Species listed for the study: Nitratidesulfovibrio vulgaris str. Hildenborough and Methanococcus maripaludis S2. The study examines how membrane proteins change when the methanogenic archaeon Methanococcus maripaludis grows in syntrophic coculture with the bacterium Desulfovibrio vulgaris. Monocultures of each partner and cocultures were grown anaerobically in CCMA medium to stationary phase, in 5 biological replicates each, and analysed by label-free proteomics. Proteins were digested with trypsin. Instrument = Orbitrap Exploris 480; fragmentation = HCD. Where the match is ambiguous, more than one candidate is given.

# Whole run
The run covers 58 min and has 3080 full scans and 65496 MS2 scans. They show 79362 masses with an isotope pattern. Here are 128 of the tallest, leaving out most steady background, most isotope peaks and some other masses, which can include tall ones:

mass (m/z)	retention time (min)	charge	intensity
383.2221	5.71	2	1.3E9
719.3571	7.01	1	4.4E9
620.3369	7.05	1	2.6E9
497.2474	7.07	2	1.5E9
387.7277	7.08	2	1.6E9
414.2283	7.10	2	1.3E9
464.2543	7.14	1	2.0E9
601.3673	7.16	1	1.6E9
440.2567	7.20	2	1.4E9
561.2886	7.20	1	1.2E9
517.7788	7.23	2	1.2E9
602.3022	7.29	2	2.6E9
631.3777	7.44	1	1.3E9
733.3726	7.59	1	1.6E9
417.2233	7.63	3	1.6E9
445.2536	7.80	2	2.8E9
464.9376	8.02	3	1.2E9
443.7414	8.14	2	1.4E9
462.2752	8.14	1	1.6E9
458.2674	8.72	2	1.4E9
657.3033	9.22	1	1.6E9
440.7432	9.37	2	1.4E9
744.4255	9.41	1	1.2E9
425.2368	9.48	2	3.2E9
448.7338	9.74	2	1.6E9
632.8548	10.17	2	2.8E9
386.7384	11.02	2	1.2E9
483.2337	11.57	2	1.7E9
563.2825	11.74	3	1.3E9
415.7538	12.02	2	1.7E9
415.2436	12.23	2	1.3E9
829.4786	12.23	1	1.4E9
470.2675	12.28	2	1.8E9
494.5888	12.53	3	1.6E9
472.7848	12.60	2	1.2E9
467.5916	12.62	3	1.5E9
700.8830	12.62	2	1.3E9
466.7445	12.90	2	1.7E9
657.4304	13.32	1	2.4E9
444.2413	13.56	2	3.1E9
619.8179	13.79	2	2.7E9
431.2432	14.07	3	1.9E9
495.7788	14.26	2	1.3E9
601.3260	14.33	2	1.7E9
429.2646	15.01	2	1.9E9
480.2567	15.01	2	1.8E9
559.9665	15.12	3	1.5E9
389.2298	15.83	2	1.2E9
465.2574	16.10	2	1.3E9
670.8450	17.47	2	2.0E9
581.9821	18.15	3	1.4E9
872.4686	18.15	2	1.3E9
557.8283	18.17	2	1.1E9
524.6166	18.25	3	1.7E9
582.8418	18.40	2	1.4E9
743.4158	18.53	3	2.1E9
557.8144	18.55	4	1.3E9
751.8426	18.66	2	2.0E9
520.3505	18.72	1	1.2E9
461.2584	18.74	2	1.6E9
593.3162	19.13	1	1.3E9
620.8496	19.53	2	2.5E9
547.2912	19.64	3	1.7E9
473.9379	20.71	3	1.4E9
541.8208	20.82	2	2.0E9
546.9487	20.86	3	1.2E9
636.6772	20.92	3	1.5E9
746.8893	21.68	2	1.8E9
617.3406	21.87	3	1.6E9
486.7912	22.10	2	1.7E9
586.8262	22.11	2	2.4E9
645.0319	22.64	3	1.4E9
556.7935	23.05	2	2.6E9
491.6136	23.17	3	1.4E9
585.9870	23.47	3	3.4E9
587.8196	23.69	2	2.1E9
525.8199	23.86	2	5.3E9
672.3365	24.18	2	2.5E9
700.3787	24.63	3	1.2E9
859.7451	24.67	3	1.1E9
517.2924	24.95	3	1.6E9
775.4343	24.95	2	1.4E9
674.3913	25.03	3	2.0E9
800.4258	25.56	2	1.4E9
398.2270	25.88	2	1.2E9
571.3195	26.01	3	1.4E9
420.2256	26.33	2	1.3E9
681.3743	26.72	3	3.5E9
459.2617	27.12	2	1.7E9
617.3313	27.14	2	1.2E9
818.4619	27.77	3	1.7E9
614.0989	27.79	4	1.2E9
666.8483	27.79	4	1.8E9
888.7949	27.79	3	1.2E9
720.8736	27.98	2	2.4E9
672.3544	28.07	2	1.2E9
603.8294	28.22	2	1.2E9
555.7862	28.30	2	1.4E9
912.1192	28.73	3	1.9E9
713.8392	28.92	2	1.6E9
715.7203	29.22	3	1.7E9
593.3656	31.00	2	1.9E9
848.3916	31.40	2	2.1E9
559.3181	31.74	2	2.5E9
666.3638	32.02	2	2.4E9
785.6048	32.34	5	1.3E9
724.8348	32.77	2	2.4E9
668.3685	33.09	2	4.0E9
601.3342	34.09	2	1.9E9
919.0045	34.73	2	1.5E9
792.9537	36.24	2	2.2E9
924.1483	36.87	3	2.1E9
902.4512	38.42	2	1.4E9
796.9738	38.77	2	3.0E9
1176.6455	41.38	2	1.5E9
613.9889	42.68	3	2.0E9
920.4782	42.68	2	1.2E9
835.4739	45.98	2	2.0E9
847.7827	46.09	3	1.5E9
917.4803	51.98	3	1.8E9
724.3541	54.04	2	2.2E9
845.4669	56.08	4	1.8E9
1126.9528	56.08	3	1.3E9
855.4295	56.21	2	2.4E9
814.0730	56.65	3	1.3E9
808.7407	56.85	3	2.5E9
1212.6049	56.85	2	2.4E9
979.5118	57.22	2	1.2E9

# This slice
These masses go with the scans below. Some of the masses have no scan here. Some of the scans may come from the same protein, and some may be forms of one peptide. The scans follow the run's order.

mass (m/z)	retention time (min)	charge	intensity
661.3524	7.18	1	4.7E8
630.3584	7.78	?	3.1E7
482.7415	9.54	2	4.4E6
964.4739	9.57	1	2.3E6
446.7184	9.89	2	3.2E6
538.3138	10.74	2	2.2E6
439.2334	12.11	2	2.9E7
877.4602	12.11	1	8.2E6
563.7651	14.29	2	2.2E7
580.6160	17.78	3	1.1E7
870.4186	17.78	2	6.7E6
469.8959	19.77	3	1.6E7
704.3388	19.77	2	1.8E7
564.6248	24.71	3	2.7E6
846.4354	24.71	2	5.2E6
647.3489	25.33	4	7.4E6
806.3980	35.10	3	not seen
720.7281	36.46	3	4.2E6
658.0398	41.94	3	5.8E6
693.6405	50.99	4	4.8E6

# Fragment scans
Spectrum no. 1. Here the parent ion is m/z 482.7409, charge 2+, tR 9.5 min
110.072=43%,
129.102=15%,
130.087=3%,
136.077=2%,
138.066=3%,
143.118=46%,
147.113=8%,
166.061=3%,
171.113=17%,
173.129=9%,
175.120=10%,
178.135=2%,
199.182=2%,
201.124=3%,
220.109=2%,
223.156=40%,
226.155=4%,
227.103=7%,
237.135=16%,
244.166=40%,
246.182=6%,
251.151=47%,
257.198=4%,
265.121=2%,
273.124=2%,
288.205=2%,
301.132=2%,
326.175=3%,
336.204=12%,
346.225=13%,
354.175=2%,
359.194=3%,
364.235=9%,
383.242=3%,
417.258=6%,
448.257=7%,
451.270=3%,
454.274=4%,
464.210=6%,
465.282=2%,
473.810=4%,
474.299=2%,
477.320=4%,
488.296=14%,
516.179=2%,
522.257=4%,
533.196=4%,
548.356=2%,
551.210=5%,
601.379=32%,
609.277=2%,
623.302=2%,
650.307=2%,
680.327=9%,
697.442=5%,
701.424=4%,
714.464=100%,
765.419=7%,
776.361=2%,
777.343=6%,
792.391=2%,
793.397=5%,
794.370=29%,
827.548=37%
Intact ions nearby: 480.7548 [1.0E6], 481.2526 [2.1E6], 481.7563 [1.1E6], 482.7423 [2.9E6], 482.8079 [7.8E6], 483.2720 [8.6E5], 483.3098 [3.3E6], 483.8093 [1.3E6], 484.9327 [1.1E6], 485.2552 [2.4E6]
Annotated peaks:
| m/z | ion |
|---|---|
| 147.113 | y1 |
| 244.166 | y2 |
| 359.194 | y3 |
| 522.257 | y4 |
| 623.302 | y5 |
| 680.327 | y6 |
| 794.370 | y7 |
| 171.113 | b2 |
| 129.102 | y1-H2O |
| 130.087 | y1-NH3 |
| 226.155 | y2-H2O |
| 776.361 | y7-H2O |
| 777.343 | y7-NH3 |
| 143.118 | a2 |
| 136.077 | immonium Y |
Potential peptides: {"AVNGTYDPK": "high"}
From: Glyceraldehyde 3-phosphate phosphatase (MMP0939, Q6LYP9)
Looks chimeric with: HLLLAGGKR (2+), giving y1 175.120, b2 251.151, b3 364.235, y4 417.258, b4 477.320, y5 488.296, b5 548.356, y6 601.379, y7 714.464, y8 827.548

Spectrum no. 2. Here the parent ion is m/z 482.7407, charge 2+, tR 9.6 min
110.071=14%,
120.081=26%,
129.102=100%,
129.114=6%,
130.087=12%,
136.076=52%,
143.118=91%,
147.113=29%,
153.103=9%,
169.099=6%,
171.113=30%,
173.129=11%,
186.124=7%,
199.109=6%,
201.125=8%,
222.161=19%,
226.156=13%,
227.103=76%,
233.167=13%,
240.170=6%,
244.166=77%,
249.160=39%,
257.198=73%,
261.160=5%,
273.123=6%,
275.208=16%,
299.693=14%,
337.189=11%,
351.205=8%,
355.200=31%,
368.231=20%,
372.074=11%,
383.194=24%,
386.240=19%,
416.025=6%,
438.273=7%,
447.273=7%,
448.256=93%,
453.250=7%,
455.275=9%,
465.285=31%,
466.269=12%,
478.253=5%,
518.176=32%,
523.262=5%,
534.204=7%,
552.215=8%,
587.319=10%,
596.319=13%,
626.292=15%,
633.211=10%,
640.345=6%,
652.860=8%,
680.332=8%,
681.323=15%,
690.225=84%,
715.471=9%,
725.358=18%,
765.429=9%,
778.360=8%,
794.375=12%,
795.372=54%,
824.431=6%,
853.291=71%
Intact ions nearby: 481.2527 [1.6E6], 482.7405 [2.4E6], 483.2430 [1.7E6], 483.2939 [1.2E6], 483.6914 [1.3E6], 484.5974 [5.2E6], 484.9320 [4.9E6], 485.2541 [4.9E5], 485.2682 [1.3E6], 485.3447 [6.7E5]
Same precursor as scan 1 and at about the same time. Recurring here: scan 1's b2, y1, y2, y6 and y7.
Annotated peaks:
| m/z | ion |
|---|---|
| 147.113 | y1 |
| 244.166 | y2 |
| 680.332 | y6 |
| 794.375 | y7 |
| 171.113 | b2 |
| 129.102 | y1-H2O |
| 130.087 | y1-NH3 |
| 226.156 | y2-H2O |
| 153.103 | b2-H2O |
| 143.118 | a2 |
| 136.076 | immonium Y |
Potential peptides: {"AVNGTYDPK": "high"}
From: Glyceraldehyde 3-phosphate phosphatase (MMP0939, Q6LYP9)

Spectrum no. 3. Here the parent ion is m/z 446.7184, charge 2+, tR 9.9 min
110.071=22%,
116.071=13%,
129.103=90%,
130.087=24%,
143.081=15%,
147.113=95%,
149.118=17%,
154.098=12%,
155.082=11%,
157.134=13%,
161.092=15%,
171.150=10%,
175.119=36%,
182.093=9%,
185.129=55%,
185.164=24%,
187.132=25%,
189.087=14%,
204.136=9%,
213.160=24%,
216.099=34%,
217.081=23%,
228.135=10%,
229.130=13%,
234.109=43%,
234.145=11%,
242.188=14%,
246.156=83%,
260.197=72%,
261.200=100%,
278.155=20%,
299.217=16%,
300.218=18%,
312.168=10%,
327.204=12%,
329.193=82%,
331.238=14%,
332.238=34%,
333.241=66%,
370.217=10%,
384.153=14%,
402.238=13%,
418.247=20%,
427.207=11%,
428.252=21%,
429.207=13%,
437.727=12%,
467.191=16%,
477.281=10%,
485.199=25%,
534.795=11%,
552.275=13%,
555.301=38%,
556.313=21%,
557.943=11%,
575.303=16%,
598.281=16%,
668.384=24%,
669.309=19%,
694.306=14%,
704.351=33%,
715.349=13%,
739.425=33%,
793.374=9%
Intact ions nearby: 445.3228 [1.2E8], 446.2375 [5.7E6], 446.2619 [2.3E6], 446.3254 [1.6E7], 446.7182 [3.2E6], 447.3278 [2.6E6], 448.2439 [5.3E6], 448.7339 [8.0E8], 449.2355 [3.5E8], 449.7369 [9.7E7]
Annotated peaks:
| m/z | ion |
|---|---|
| 147.113 | y1 |
| 260.197 | y2 |
| 331.238 | y3 |
| 575.303 | y5 |
| 704.351 | y6 |
| 189.087 | b2 |
| 129.103 | y1-H2O |
| 130.087 | y1-NH3 |
| 242.188 | y2-H2O |
| 428.252 | y4-H2O |
| 161.092 | a2 |
Potential peptides: {"STEEDALK": "medium"}
From: Glyceraldehyde 3-phosphate phosphatase (MMP0939, Q6LYP9), if the peptide is right

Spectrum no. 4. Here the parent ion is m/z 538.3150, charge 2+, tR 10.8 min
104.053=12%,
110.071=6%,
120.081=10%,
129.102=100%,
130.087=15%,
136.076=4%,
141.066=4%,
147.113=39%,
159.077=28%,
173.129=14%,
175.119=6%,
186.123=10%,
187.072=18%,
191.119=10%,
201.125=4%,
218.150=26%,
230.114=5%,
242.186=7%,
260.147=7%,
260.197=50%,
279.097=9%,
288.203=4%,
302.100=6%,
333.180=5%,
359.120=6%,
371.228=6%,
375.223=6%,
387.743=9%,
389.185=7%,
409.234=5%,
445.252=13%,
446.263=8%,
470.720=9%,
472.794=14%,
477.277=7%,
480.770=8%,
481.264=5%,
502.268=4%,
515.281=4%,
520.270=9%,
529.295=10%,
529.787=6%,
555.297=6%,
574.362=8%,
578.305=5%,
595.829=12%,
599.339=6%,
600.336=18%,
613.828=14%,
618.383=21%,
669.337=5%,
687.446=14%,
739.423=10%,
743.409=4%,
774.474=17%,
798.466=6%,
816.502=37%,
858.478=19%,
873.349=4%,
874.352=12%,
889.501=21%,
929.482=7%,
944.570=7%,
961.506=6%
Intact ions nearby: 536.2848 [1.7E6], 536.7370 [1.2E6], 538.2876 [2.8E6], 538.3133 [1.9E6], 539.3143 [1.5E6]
Annotated peaks:
| m/z | ion |
|---|---|
| 147.113 | y1 |
| 218.150 | y2 |
| 333.180 | y3 |
| 446.263 | y4 |
| 574.362 | y5 |
| 687.446 | y6 |
| 944.570 | y8 |
| 472.794 | y8 2+ |
| 260.147 | b2 |
| 389.185 | b3 |
| 502.268 | b4 |
| 858.478 | b7 |
| 129.102 | y1-H2O |
| 130.087 | y1-NH3 |
| 201.125 | y2-NH3 |
| 798.466 | y7-H2O |
| 371.228 | internal-KEL |
| 104.053 | immonium M |
Potential peptides: {"MKELKIDAK": "high"}
From: Glutamate synthase large subunit archaeal subunit 3 (MMP0082, Q6M136)

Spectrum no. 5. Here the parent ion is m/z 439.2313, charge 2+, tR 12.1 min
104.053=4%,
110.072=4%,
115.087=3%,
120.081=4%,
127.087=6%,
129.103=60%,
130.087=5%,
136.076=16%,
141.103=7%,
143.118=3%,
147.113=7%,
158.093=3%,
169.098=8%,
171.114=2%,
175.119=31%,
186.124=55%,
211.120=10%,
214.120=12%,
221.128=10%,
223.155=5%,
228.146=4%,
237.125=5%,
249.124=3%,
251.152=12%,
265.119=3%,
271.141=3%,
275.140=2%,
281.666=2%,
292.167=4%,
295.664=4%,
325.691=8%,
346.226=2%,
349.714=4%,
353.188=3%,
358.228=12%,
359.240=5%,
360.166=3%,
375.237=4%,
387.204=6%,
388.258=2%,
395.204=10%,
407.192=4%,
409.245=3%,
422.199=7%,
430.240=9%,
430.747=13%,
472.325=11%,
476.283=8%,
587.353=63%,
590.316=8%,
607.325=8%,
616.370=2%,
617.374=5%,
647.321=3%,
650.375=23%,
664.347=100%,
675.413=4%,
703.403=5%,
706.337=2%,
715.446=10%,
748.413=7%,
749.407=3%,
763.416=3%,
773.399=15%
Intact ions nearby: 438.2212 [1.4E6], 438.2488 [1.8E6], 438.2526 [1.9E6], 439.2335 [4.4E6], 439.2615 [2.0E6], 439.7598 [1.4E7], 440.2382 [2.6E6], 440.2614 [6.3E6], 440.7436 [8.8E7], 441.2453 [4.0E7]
Annotated peaks:
| m/z | ion |
|---|---|
| 175.119 | y1 |
| 375.237 | y3 |
| 476.283 | y4 |
| 607.325 | y5 |
| 664.347 | y6 |
| 763.416 | y7 |
| 214.120 | b2 |
| 271.141 | b3 |
| 158.093 | y1-NH3 |
| 647.321 | y6-NH3 |
| 186.124 | a2 |
| 104.053 | immonium M |
Potential peptides: {"NVGMTTVR": "high"}
From: Glyceraldehyde 3-phosphate phosphatase (MMP0939, Q6LYP9)

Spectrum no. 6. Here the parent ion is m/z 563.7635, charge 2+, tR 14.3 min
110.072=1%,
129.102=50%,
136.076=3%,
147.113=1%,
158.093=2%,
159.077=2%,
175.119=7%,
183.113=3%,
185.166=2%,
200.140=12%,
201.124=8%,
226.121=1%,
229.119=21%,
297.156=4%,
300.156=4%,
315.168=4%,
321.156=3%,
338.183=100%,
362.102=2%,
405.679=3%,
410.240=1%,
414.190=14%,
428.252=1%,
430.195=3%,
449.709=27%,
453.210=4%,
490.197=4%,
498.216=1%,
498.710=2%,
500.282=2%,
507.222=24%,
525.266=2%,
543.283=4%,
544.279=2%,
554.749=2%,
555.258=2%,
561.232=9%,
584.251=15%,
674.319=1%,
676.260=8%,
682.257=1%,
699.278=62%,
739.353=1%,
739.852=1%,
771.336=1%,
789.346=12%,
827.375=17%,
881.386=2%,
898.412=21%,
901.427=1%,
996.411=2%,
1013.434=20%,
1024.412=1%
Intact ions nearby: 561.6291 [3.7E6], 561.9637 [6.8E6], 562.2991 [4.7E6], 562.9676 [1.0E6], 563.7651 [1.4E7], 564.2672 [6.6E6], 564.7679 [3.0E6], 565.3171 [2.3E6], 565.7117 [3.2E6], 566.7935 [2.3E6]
Annotated peaks:
| m/z | ion |
|---|---|
| 175.119 | y1 |
| 338.183 | y2 |
| 453.210 | y3 |
| 584.251 | y4 |
| 699.278 | y5 |
| 827.375 | y6 |
| 414.190 | y6 2+ |
| 898.412 | y7 |
| 449.709 | y7 2+ |
| 1013.434 | y8 |
| 507.222 | y8 2+ |
| 229.119 | b2 |
| 300.156 | b3 |
| 428.252 | b4 |
| 543.283 | b5 |
| 674.319 | b6 |
| 789.346 | b7 |
| 158.093 | y1-NH3 |
| 321.156 | y2-NH3 |
| 682.257 | y5-NH3 |
| 405.679 | y6-NH3 2+ |
| 881.386 | y7-NH3 |
| 996.411 | y8-NH3 |
| 498.216 | y8-H2O 2+ |
| 498.710 | y8-NH3 2+ |
| 410.240 | b4-H2O |
| 525.266 | b5-H2O |
| 771.336 | b7-H2O |
| 201.124 | a2 |
| 200.140 | internal-AK |
| 315.168 | internal-DAK |
| 362.102 | internal-DMD |
| 430.195 | internal-DAKD |
| 490.197 | internal-KDMD |
| 136.076 | immonium Y |
Potential peptides: {"IDAKDMDYR": "high"}
From: Glutamate synthase large subunit archaeal subunit 3 (MMP0082, Q6M136)

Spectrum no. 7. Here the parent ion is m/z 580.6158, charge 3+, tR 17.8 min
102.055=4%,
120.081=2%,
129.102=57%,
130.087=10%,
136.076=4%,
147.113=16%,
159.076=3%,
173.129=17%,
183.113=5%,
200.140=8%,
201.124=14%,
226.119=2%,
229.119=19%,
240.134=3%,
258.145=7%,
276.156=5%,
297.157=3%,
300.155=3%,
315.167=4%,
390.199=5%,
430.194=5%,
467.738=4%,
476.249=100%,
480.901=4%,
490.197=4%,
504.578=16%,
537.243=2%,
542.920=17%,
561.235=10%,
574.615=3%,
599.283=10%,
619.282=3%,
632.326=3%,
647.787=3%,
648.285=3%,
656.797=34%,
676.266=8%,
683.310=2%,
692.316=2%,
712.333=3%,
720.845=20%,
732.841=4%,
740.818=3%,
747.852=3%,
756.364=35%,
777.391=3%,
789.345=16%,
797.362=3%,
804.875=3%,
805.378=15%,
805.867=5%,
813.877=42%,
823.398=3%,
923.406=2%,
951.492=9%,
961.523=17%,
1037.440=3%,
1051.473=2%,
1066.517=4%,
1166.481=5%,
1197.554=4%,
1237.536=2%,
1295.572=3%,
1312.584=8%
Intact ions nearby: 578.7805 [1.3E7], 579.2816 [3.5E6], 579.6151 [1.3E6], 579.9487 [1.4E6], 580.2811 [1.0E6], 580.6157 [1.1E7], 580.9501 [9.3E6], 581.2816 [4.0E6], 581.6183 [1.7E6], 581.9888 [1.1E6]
Against scan 6, this peptide measures about 613.31 Da heavier. Shared peaks include that scan's b2, b3 and b7. Shifted by that mass, divided by the ion's charge: scan 6's y2 to 951.492 (y7 here), y3 to 1066.517 (y8 here), y4 to 1197.554 (y9 here), y5 to 1312.584 (y10 here), y6 2+ to 720.845 (y11 2+ here).
Annotated peaks:
| m/z | ion |
|---|---|
| 147.113 | y1 |
| 276.156 | y2 |
| 390.199 | y3 |
| 632.326 | y5 |
| 951.492 | y7 |
| 476.249 | y7 2+ |
| 1066.517 | y8 |
| 1197.554 | y9 |
| 599.283 | y9 2+ |
| 1312.584 | y10 |
| 656.797 | y10 2+ |
| 720.845 | y11 2+ |
| 480.901 | y11 3+ |
| 756.364 | y12 2+ |
| 504.578 | y12 3+ |
| 813.877 | y13 2+ |
| 542.920 | y13 3+ |
| 229.119 | b2 |
| 300.155 | b3 |
| 789.345 | b7 |
| 619.282 | b10 2+ |
| 732.841 | b12 2+ |
| 797.362 | b13 2+ |
| 129.102 | y1-H2O |
| 130.087 | y1-NH3 |
| 258.145 | y2-H2O |
| 467.738 | y7-NH3 2+ |
| 647.787 | y10-H2O 2+ |
| 648.285 | y10-NH3 2+ |
| 712.333 | y11-NH3 2+ |
| 747.852 | y12-NH3 2+ |
| 804.875 | y13-H2O 2+ |
| 201.124 | a2 |
| 574.615 | precursor-H2O 3+ |
| 200.140 | internal-AK |
| 315.167 | internal-DAK |
| 430.194 | internal-DAKD |
| 490.197 | internal-KDMD |
| 102.055 | immonium E |
| 136.076 | immonium Y |
Potential peptides: {"IDAKDMDYRELNEK": "high"}
From: Glutamate synthase large subunit archaeal subunit 3 (MMP0082, Q6M136)

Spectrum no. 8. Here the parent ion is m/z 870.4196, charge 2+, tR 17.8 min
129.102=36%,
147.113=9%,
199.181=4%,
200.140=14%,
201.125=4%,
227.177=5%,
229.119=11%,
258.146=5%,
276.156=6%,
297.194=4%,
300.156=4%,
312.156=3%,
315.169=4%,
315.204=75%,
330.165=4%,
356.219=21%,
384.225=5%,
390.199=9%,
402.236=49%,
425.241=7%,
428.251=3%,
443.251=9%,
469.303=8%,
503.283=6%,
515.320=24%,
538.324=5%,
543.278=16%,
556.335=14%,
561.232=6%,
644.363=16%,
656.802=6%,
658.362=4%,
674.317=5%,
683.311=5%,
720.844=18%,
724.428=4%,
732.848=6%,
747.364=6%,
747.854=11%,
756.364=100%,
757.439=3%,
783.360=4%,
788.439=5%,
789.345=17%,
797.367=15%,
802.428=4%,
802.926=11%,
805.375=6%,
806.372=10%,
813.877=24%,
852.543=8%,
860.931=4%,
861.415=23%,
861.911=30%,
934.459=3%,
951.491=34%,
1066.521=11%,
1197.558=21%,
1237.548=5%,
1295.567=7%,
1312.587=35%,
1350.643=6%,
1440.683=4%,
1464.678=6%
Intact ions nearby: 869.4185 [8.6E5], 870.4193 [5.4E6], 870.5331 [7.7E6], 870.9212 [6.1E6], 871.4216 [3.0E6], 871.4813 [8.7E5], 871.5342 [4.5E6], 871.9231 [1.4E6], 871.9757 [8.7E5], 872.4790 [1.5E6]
Same neutral mass as scan 7, in a different charge state and at about the same time. The peaks in common include scan 7's y7, y8, y9, y10, y10 2+, y11 2+, y12 2+ and y13 2+.
Annotated peaks:
| m/z | ion |
|---|---|
| 147.113 | y1 |
| 276.156 | y2 |
| 390.199 | y3 |
| 503.283 | y4 |
| 951.491 | y7 |
| 1066.521 | y8 |
| 1197.558 | y9 |
| 1312.587 | y10 |
| 656.802 | y10 2+ |
| 1440.683 | y11 |
| 720.844 | y11 2+ |
| 756.364 | y12 2+ |
| 813.877 | y13 2+ |
| 229.119 | b2 |
| 300.156 | b3 |
| 428.251 | b4 |
| 543.278 | b5 |
| 674.317 | b6 |
| 789.345 | b7 |
| 1237.548 | b10 |
| 1350.643 | b11 |
| 1464.678 | b12 |
| 732.848 | b12 2+ |
| 797.367 | b13 2+ |
| 129.102 | y1-H2O |
| 258.146 | y2-H2O |
| 934.459 | y7-NH3 |
| 1295.567 | y10-NH3 |
| 747.364 | y12-H2O 2+ |
| 747.854 | y12-NH3 2+ |
| 201.125 | a2 |
| 861.415 | precursor-H2O 2+ |
| 861.911 | precursor-NH3 2+ |
| 200.140 | internal-AK |
| 315.169 | internal-DAK |
Potential peptides: {"IDAKDMDYRELNEK": "high"}
From: Glutamate synthase large subunit archaeal subunit 3 (MMP0082, Q6M136)

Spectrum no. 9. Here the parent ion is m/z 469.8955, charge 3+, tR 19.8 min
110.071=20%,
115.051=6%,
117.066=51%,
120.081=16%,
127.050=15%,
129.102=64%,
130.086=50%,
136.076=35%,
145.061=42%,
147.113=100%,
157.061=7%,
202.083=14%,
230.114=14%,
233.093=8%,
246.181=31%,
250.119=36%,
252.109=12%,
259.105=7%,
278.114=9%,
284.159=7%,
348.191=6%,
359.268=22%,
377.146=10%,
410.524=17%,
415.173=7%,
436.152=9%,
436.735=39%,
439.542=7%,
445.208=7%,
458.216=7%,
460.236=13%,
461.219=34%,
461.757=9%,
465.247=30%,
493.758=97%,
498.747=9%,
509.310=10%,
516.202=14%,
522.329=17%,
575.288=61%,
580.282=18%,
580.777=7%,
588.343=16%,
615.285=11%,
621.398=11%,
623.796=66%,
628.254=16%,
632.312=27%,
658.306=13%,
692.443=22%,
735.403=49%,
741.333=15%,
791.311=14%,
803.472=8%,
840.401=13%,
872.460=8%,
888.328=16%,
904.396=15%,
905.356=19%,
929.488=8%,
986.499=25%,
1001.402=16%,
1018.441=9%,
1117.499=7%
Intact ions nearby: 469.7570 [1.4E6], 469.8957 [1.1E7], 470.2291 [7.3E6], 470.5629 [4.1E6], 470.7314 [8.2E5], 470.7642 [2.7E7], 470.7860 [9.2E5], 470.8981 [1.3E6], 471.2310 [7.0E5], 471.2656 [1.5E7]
Annotated peaks:
| m/z | ion |
|---|---|
| 147.113 | y1 |
| 246.181 | y2 |
| 359.268 | y3 |
| 588.343 | y5 |
| 735.403 | y6 |
| 872.460 | y7 |
| 436.735 | y7 2+ |
| 929.488 | y8 |
| 465.247 | y8 2+ |
| 986.499 | y9 |
| 493.758 | y9 2+ |
| 575.288 | y10 2+ |
| 632.312 | y11 2+ |
| 145.061 | b2 |
| 259.105 | b3 |
| 129.102 | y1-H2O |
| 130.086 | y1-NH3 |
| 623.796 | y11-NH3 2+ |
| 127.050 | b2-H2O |
| 516.202 | b10-H2O 2+ |
| 117.066 | a2 |
| 115.051 | internal-GG |
| 202.083 | internal-SN |
| 250.119 | internal-NY-CO |
| 252.109 | internal-GGH |
| 278.114 | internal-NY |
| 377.146 | internal-FND |
| 415.173 | internal-YGGH |
| 110.071 | immonium H |
| 120.081 | immonium F |
| 136.076 | immonium Y |
Potential peptides: {"GSNYGGHFNDLVK": "high"}
From: Glyceraldehyde 3-phosphate phosphatase (MMP0939, Q6LYP9)

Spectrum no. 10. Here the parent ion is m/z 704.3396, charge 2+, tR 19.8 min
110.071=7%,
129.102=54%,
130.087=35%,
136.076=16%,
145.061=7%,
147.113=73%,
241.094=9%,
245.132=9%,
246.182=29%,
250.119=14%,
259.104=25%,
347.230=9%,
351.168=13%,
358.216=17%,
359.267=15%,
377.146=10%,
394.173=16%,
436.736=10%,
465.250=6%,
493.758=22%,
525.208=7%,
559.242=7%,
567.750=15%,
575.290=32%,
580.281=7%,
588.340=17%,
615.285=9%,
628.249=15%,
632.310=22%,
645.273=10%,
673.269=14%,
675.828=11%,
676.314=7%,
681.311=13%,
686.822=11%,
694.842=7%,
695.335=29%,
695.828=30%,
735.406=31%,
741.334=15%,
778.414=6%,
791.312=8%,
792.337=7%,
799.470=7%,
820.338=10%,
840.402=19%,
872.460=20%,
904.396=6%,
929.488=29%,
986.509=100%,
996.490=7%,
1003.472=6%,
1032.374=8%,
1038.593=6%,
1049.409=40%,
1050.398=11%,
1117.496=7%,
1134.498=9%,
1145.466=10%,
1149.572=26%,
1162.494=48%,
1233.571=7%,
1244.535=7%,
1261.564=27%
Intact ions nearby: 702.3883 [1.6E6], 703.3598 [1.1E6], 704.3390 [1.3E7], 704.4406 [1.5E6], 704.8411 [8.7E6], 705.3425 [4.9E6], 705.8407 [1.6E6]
The same neutral mass as scan 9, in a different charge state and at about the same time. Shared peaks include scan 9's y7, y7 2+, y8, y8 2+, y9, y9 2+, y10 2+ and y11 2+.
Annotated peaks:
| m/z | ion |
|---|---|
| 147.113 | y1 |
| 246.182 | y2 |
| 359.267 | y3 |
| 588.340 | y5 |
| 735.406 | y6 |
| 872.460 | y7 |
| 436.736 | y7 2+ |
| 929.488 | y8 |
| 465.250 | y8 2+ |
| 986.509 | y9 |
| 493.758 | y9 2+ |
| 1149.572 | y10 |
| 575.290 | y10 2+ |
| 632.310 | y11 2+ |
| 675.828 | y12 2+ |
| 145.061 | b2 |
| 259.104 | b3 |
| 673.269 | b7 |
| 820.338 | b8 |
| 1049.409 | b10 |
| 525.208 | b10 2+ |
| 1162.494 | b11 |
| 1261.564 | b12 |
| 129.102 | y1-H2O |
| 130.087 | y1-NH3 |
| 241.094 | b3-H2O |
| 1032.374 | b10-NH3 |
| 1145.466 | b11-NH3 |
| 1244.535 | b12-NH3 |
| 645.273 | a7 |
| 1134.498 | a11 |
| 1233.571 | a12 |
| 695.335 | precursor-H2O 2+ |
| 695.828 | precursor-NH3 2+ |
| 377.146 | internal-FND |
| 110.071 | immonium H |
| 136.076 | immonium Y |
Potential peptides: {"GSNYGGHFNDLVK": "high"}
From: Glyceraldehyde 3-phosphate phosphatase (MMP0939, Q6LYP9)

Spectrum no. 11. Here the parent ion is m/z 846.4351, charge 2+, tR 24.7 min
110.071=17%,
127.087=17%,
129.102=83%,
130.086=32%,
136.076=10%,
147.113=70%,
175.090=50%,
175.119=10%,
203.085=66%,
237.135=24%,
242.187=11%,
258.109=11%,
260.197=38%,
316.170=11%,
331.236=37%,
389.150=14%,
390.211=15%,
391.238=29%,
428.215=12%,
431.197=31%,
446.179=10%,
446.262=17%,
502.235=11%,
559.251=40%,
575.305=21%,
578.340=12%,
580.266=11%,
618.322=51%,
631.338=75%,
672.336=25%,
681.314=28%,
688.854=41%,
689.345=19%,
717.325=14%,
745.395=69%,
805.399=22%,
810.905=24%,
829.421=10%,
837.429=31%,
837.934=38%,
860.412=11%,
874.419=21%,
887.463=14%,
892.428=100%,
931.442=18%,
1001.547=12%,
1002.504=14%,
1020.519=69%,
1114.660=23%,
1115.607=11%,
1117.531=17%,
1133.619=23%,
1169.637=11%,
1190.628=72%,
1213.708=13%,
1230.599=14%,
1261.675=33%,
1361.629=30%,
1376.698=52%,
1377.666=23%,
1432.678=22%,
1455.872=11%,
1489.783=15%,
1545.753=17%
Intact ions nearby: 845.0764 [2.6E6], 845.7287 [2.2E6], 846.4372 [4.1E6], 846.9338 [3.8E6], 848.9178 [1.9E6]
Annotated peaks:
| m/z | ion |
|---|---|
| 147.113 | y1 |
| 260.197 | y2 |
| 331.236 | y3 |
| 446.262 | y4 |
| 575.305 | y5 |
| 805.399 | y7 |
| 892.428 | y8 |
| 1020.519 | y9 |
| 1133.619 | y10 |
| 1190.628 | y11 |
| 1261.675 | y12 |
| 631.338 | y12 2+ |
| 1376.698 | y13 |
| 688.854 | y13 2+ |
| 1489.783 | y14 |
| 745.395 | y14 2+ |
| 810.905 | y15 2+ |
| 203.085 | b2 |
| 316.170 | b3 |
| 431.197 | b4 |
| 502.235 | b5 |
| 559.251 | b6 |
| 672.336 | b7 |
| 887.463 | b9 |
| 1361.629 | b13 |
| 681.314 | b13 2+ |
| 1432.678 | b14 |
| 1545.753 | b15 |
| 129.102 | y1-H2O |
| 130.086 | y1-NH3 |
| 242.187 | y2-H2O |
| 874.419 | y8-H2O |
| 1002.504 | y9-H2O |
| 1115.607 | y10-H2O |
| 175.090 | a2 |
| 837.429 | precursor-H2O 2+ |
| 837.934 | precursor-H2O 2+ iso1 |
Potential peptides: {"AMIDAGLKSTEEDALK": "high"}
From: Glyceraldehyde 3-phosphate phosphatase (MMP0939, Q6LYP9)

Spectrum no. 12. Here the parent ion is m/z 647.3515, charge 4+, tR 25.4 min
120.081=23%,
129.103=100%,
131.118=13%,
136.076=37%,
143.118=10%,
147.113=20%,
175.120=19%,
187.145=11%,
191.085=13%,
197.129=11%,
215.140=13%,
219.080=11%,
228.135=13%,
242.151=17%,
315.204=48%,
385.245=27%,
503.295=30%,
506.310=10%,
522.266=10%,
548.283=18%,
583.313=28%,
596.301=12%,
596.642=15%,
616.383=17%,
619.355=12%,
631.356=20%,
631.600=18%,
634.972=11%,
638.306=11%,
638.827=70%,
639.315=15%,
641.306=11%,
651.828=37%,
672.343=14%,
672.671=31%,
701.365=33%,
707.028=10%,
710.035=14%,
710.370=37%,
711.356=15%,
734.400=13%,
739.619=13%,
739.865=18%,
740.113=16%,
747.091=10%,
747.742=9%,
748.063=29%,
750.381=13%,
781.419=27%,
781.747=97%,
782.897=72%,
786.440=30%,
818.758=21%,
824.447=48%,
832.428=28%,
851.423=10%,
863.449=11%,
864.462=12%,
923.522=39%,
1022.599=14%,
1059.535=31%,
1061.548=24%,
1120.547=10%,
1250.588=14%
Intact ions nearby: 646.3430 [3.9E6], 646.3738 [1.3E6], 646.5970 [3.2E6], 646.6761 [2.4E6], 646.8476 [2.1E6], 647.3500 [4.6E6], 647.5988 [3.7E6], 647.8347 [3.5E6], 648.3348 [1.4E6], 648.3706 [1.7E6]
Annotated peaks:
| m/z | ion |
|---|---|
| 147.113 | y1 |
| 315.204 | y3 |
| 651.828 | y12 2+ |
| 701.365 | y13 2+ |
| 782.897 | y14 2+ |
| 522.266 | y14 3+ |
| 832.428 | y15 2+ |
| 1059.535 | y19 2+ |
| 228.135 | b2 |
| 824.447 | b7 |
| 923.522 | b8 |
| 1022.599 | b9 |
| 129.103 | y1-H2O |
| 136.076 | immonium Y |
Potential peptides: {"INLKPEEVVYVGDRADKDMVPAK": "fairly high"}
From: Glyceraldehyde 3-phosphate phosphatase (MMP0939, Q6LYP9)

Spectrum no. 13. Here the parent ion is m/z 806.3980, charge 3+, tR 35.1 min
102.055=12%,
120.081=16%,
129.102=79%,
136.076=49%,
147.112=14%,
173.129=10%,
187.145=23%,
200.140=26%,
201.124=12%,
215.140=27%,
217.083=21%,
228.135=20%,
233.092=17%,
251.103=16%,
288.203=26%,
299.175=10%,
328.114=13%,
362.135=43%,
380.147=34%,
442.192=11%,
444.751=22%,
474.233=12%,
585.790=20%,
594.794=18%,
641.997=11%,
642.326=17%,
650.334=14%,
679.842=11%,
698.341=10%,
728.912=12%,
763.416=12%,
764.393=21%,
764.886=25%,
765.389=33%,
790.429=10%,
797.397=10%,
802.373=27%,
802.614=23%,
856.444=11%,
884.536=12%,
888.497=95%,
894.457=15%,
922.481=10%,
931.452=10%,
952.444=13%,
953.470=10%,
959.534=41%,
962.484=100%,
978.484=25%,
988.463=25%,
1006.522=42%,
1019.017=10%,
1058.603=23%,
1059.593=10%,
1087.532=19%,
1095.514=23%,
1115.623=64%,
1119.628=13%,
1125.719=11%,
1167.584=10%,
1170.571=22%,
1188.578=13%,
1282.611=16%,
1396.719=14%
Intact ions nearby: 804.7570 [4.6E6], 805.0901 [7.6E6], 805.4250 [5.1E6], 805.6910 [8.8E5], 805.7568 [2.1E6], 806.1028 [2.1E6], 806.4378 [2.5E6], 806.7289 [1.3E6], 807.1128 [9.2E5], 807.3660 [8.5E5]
Annotated peaks:
| m/z | ion |
|---|---|
| 147.112 | y1 |
| 790.429 | y7 |
| 1396.719 | y12 |
| 856.444 | y15 2+ |
| 962.484 | y17 2+ |
| 1019.017 | y18 2+ |
| 251.103 | b2 |
| 380.147 | b3 |
| 129.102 | y1-H2O |
| 953.470 | y17-H2O 2+ |
| 233.092 | b2-H2O |
| 362.135 | b3-H2O |
| 328.114 | internal-PDD |
| 102.055 | immonium E |
| 136.076 | immonium Y |
Potential peptides: {"YSEIPDDISDYSIKNISELSK picked at isotope +1": "fairly high"}
From: Glyceraldehyde 3-phosphate phosphatase (MMP0939, Q6LYP9)

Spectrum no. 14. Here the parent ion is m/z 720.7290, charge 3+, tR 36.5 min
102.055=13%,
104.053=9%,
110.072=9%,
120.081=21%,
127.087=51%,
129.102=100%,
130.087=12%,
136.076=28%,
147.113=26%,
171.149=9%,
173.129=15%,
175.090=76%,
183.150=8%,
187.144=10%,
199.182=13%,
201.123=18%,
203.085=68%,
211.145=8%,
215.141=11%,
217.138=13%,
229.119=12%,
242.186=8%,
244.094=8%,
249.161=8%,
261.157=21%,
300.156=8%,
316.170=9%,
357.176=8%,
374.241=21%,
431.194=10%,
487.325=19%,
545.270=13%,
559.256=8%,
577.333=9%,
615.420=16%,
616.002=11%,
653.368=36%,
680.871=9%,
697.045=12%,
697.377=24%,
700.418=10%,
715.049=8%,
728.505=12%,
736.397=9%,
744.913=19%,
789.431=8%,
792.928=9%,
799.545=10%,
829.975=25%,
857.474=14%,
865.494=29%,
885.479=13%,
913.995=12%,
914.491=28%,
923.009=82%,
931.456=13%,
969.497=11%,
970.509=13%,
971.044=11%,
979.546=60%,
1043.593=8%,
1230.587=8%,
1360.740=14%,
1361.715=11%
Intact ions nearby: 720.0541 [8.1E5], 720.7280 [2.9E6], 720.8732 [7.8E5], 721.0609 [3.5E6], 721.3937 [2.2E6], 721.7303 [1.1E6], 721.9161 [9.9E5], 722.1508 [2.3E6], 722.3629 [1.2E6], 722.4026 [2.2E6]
Compared with scan 11, the neutral mass is about 468.31 Da heavier. Recurring here: that scan's b2, b3, b4, b6 and y1. Shifted by that mass, divided by the ion's charge: scan 11's y2 to 728.505 (y6 here), y3 to 799.545 (y7 here), y8 to 1360.740 (y12 here), y12 2+ to 865.494 (y16 2+ here), y13 2+ to 923.009 (y17 2+ here).
Annotated peaks:
| m/z | ion |
|---|---|
| 147.113 | y1 |
| 261.157 | y2 |
| 374.241 | y3 |
| 487.325 | y4 |
| 615.420 | y5 |
| 728.505 | y6 |
| 799.545 | y7 |
| 1360.740 | y12 |
| 680.871 | y12 2+ |
| 744.913 | y13 2+ |
| 829.975 | y15 2+ |
| 865.494 | y16 2+ |
| 923.009 | y17 2+ |
| 979.546 | y18 2+ |
| 653.368 | y18 3+ |
| 697.045 | y19 3+ |
| 203.085 | b2 |
| 316.170 | b3 |
| 431.194 | b4 |
| 559.256 | b6 |
| 129.102 | y1-H2O |
| 130.087 | y1-NH3 |
| 913.995 | y17-H2O 2+ |
| 914.491 | y17-NH3 2+ |
| 970.509 | b10-H2O |
| 175.090 | a2 |
| 715.049 | precursor-NH3 3+ |
| 201.123 | internal-ID-CO |
| 229.119 | internal-ID |
| 242.186 | internal-LK |
| 244.094 | internal-DAG |
| 300.156 | internal-IDA |
| 357.176 | internal-IDAG |
| 102.055 | immonium E |
| 104.053 | immonium M |
| 697.377 | y19 3+ iso1 |
Potential peptides: {"AMIDAGLKSTEEDALKILNK": "high"}
From: Glyceraldehyde 3-phosphate phosphatase (MMP0939, Q6LYP9)

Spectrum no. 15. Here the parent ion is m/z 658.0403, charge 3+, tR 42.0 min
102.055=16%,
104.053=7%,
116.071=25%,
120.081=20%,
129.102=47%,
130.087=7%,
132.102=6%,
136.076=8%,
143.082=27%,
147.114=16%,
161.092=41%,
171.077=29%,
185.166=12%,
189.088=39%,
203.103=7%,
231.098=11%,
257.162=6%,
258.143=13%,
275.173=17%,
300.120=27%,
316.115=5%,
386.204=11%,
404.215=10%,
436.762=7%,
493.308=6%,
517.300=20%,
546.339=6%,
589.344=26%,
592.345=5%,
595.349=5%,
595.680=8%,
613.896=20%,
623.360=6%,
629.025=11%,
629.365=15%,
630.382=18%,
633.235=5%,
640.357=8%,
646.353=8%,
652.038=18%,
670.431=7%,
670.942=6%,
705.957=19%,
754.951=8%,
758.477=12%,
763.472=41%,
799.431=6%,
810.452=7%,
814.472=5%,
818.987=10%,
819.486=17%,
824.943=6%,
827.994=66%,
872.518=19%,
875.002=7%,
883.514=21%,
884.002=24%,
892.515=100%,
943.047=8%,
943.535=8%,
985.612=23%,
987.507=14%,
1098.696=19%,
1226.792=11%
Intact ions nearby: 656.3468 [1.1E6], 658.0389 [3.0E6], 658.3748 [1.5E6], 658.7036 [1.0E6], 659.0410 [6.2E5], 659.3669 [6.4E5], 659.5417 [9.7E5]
Annotated peaks:
| m/z | ion |
|---|---|
| 147.114 | y1 |
| 275.173 | y2 |
| 404.215 | y3 |
| 517.300 | y4 |
| 630.382 | y5 |
| 758.477 | y6 |
| 872.518 | y7 |
| 436.762 | y7 2+ |
| 985.612 | y8 |
| 493.308 | y8 2+ |
| 1098.696 | y9 |
| 1226.792 | y10 |
| 613.896 | y10 2+ |
| 670.431 | y11 2+ |
| 705.957 | y12 2+ |
| 763.472 | y13 2+ |
| 827.994 | y14 2+ |
| 892.515 | y15 2+ |
| 595.349 | y15 3+ |
| 943.047 | y16 2+ |
| 629.025 | y16 3+ |
| 189.088 | b2 |
| 633.235 | b6 |
| 987.507 | b9 |
| 129.102 | y1-H2O |
| 130.087 | y1-NH3 |
| 257.162 | y2-H2O |
| 258.143 | y2-NH3 |
| 386.204 | y3-H2O |
| 754.951 | y13-NH3 2+ |
| 818.987 | y14-H2O 2+ |
| 819.486 | y14-NH3 2+ |
| 883.514 | y15-H2O 2+ |
| 884.002 | y15-NH3 2+ |
| 171.077 | b2-H2O |
| 300.120 | b3-H2O |
| 161.092 | a2 |
| 652.038 | precursor-H2O 3+ |
| 203.103 | internal-TE-CO |
| 231.098 | internal-TE |
| 316.115 | internal-EDA |
| 102.055 | immonium E |
| 595.680 | y15 3+ iso1 |
| 629.365 | y16 3+ iso1 |
Potential peptides: {"STEEDALKILNKIIEQK": "high"}
From: Glyceraldehyde 3-phosphate phosphatase (MMP0939, Q6LYP9)

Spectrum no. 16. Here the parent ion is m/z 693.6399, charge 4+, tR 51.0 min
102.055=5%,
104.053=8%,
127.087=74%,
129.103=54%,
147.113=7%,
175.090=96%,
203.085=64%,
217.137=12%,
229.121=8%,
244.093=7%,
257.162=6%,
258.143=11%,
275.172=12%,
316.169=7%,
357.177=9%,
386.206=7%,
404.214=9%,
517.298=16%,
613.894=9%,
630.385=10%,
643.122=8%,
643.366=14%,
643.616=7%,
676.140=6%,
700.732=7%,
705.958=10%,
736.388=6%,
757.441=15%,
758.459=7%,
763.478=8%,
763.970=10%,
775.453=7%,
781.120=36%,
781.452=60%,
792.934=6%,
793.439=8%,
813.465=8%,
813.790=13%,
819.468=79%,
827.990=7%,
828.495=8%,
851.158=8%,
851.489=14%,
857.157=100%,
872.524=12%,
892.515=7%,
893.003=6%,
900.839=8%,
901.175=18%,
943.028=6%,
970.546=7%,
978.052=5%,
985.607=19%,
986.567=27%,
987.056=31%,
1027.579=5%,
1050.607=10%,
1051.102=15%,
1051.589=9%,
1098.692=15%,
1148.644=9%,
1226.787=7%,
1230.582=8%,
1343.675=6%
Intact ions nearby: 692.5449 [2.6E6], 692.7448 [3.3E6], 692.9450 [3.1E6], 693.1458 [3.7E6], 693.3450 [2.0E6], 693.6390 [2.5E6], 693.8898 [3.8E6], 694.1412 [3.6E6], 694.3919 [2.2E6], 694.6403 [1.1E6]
Against scan 14, this peptide measures about 611.37 Da heavier. The peaks in common include that scan's b2, b3 and y1. Shifted by that mass, divided by the ion's charge: that scan's y2 to 872.524 (y7 here), y3 to 985.607 (y8 here), y4 to 1098.692 (y9 here), y5 to 1226.787 (y10 here), y12 2+ to 986.567 (y17 2+ here).
Annotated peaks:
| m/z | ion |
|---|---|
| 147.113 | y1 |
| 275.172 | y2 |
| 404.214 | y3 |
| 517.298 | y4 |
| 630.385 | y5 |
| 872.524 | y7 |
| 985.607 | y8 |
| 1098.692 | y9 |
| 1226.787 | y10 |
| 613.894 | y10 2+ |
| 705.958 | y12 2+ |
| 763.478 | y13 2+ |
| 827.990 | y14 2+ |
| 892.515 | y15 2+ |
| 943.028 | y16 2+ |
| 986.567 | y17 2+ |
| 1050.607 | y18 2+ |
| 700.732 | y18 3+ |
| 757.441 | y20 3+ |
| 781.120 | y21 3+ |
| 819.468 | y22 3+ |
| 857.157 | y23 3+ |
| 643.122 | y23 4+ |
| 900.839 | y24 3+ |
| 203.085 | b2 |
| 316.169 | b3 |
| 129.103 | y1-H2O |
| 257.162 | y2-H2O |
| 258.143 | y2-NH3 |
| 386.206 | y3-H2O |
| 978.052 | y17-NH3 2+ |
| 175.090 | a2 |
| 229.121 | internal-ID |
| 244.093 | internal-DAG |
| 357.177 | internal-IDAG |
| 102.055 | immonium E |
| 104.053 | immonium M |
| 781.452 | y21 3+ iso1 |
| 828.495 | y14 2+ iso1 |
| 901.175 | y24 3+ iso1 |
| 1051.102 | y18 2+ iso1 |
Potential peptides: {"AMIDAGLKSTEEDALKILNKIIEQK": "high"}
From: Glyceraldehyde 3-phosphate phosphatase (MMP0939, Q6LYP9)

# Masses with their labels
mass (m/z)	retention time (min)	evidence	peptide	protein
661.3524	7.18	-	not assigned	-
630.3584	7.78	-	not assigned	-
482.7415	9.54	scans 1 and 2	AVNGTYDPK	Glyceraldehyde 3-phosphate phosphatase (Q6LYP9)
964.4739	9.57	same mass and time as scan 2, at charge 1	AVNGTYDPK	Glyceraldehyde 3-phosphate phosphatase (Q6LYP9)
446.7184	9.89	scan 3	STEEDALK (uncertain)	Glyceraldehyde 3-phosphate phosphatase (Q6LYP9), if the peptide is right
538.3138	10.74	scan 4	MKELKIDAK	Glutamate synthase large subunit archaeal subunit 3 (Q6M136)
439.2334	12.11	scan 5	NVGMTTVR	Glyceraldehyde 3-phosphate phosphatase (Q6LYP9)
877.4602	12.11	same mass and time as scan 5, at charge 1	NVGMTTVR	Glyceraldehyde 3-phosphate phosphatase (Q6LYP9)
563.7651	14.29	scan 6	IDAKDMDYR	Glutamate synthase large subunit archaeal subunit 3 (Q6M136)
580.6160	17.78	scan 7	IDAKDMDYRELNEK	Glutamate synthase large subunit archaeal subunit 3 (Q6M136)
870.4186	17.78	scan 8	IDAKDMDYRELNEK	Glutamate synthase large subunit archaeal subunit 3 (Q6M136)
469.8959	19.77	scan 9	GSNYGGHFNDLVK	Glyceraldehyde 3-phosphate phosphatase (Q6LYP9)
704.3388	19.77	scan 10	GSNYGGHFNDLVK	Glyceraldehyde 3-phosphate phosphatase (Q6LYP9)
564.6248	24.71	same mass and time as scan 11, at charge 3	AMIDAGLKSTEEDALK	Glyceraldehyde 3-phosphate phosphatase (Q6LYP9)
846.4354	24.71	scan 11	AMIDAGLKSTEEDALK	Glyceraldehyde 3-phosphate phosphatase (Q6LYP9)
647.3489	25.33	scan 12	INLKPEEVVYVGDRADKDMVPAK	Glyceraldehyde 3-phosphate phosphatase (Q6LYP9)
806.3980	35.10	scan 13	YSEIPDDISDYSIKNISELSK picked at isotope +1	Glyceraldehyde 3-phosphate phosphatase (Q6LYP9)
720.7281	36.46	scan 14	AMIDAGLKSTEEDALKILNK	Glyceraldehyde 3-phosphate phosphatase (Q6LYP9)
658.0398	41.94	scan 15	STEEDALKILNKIIEQK	Glyceraldehyde 3-phosphate phosphatase (Q6LYP9)
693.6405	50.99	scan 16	AMIDAGLKSTEEDALKILNKIIEQK	Glyceraldehyde 3-phosphate phosphatase (Q6LYP9)

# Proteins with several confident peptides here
- Scans 1, 2, 5, 9, 10, 11, 12, 13, 14, 15 and 16: 9 peptides of Glyceraldehyde 3-phosphate phosphatase (MMP0939, Q6LYP9). These scans cover residues 30-76, 163-193 and 199-219 of its 225 residues. Scan 3 may belong here too.
- Scans 4, 6, 7 and 8: 3 peptides of Glutamate synthase large subunit archaeal subunit 3 (MMP0082, Q6M136). These scans cover residues 8-26 of its 263 residues.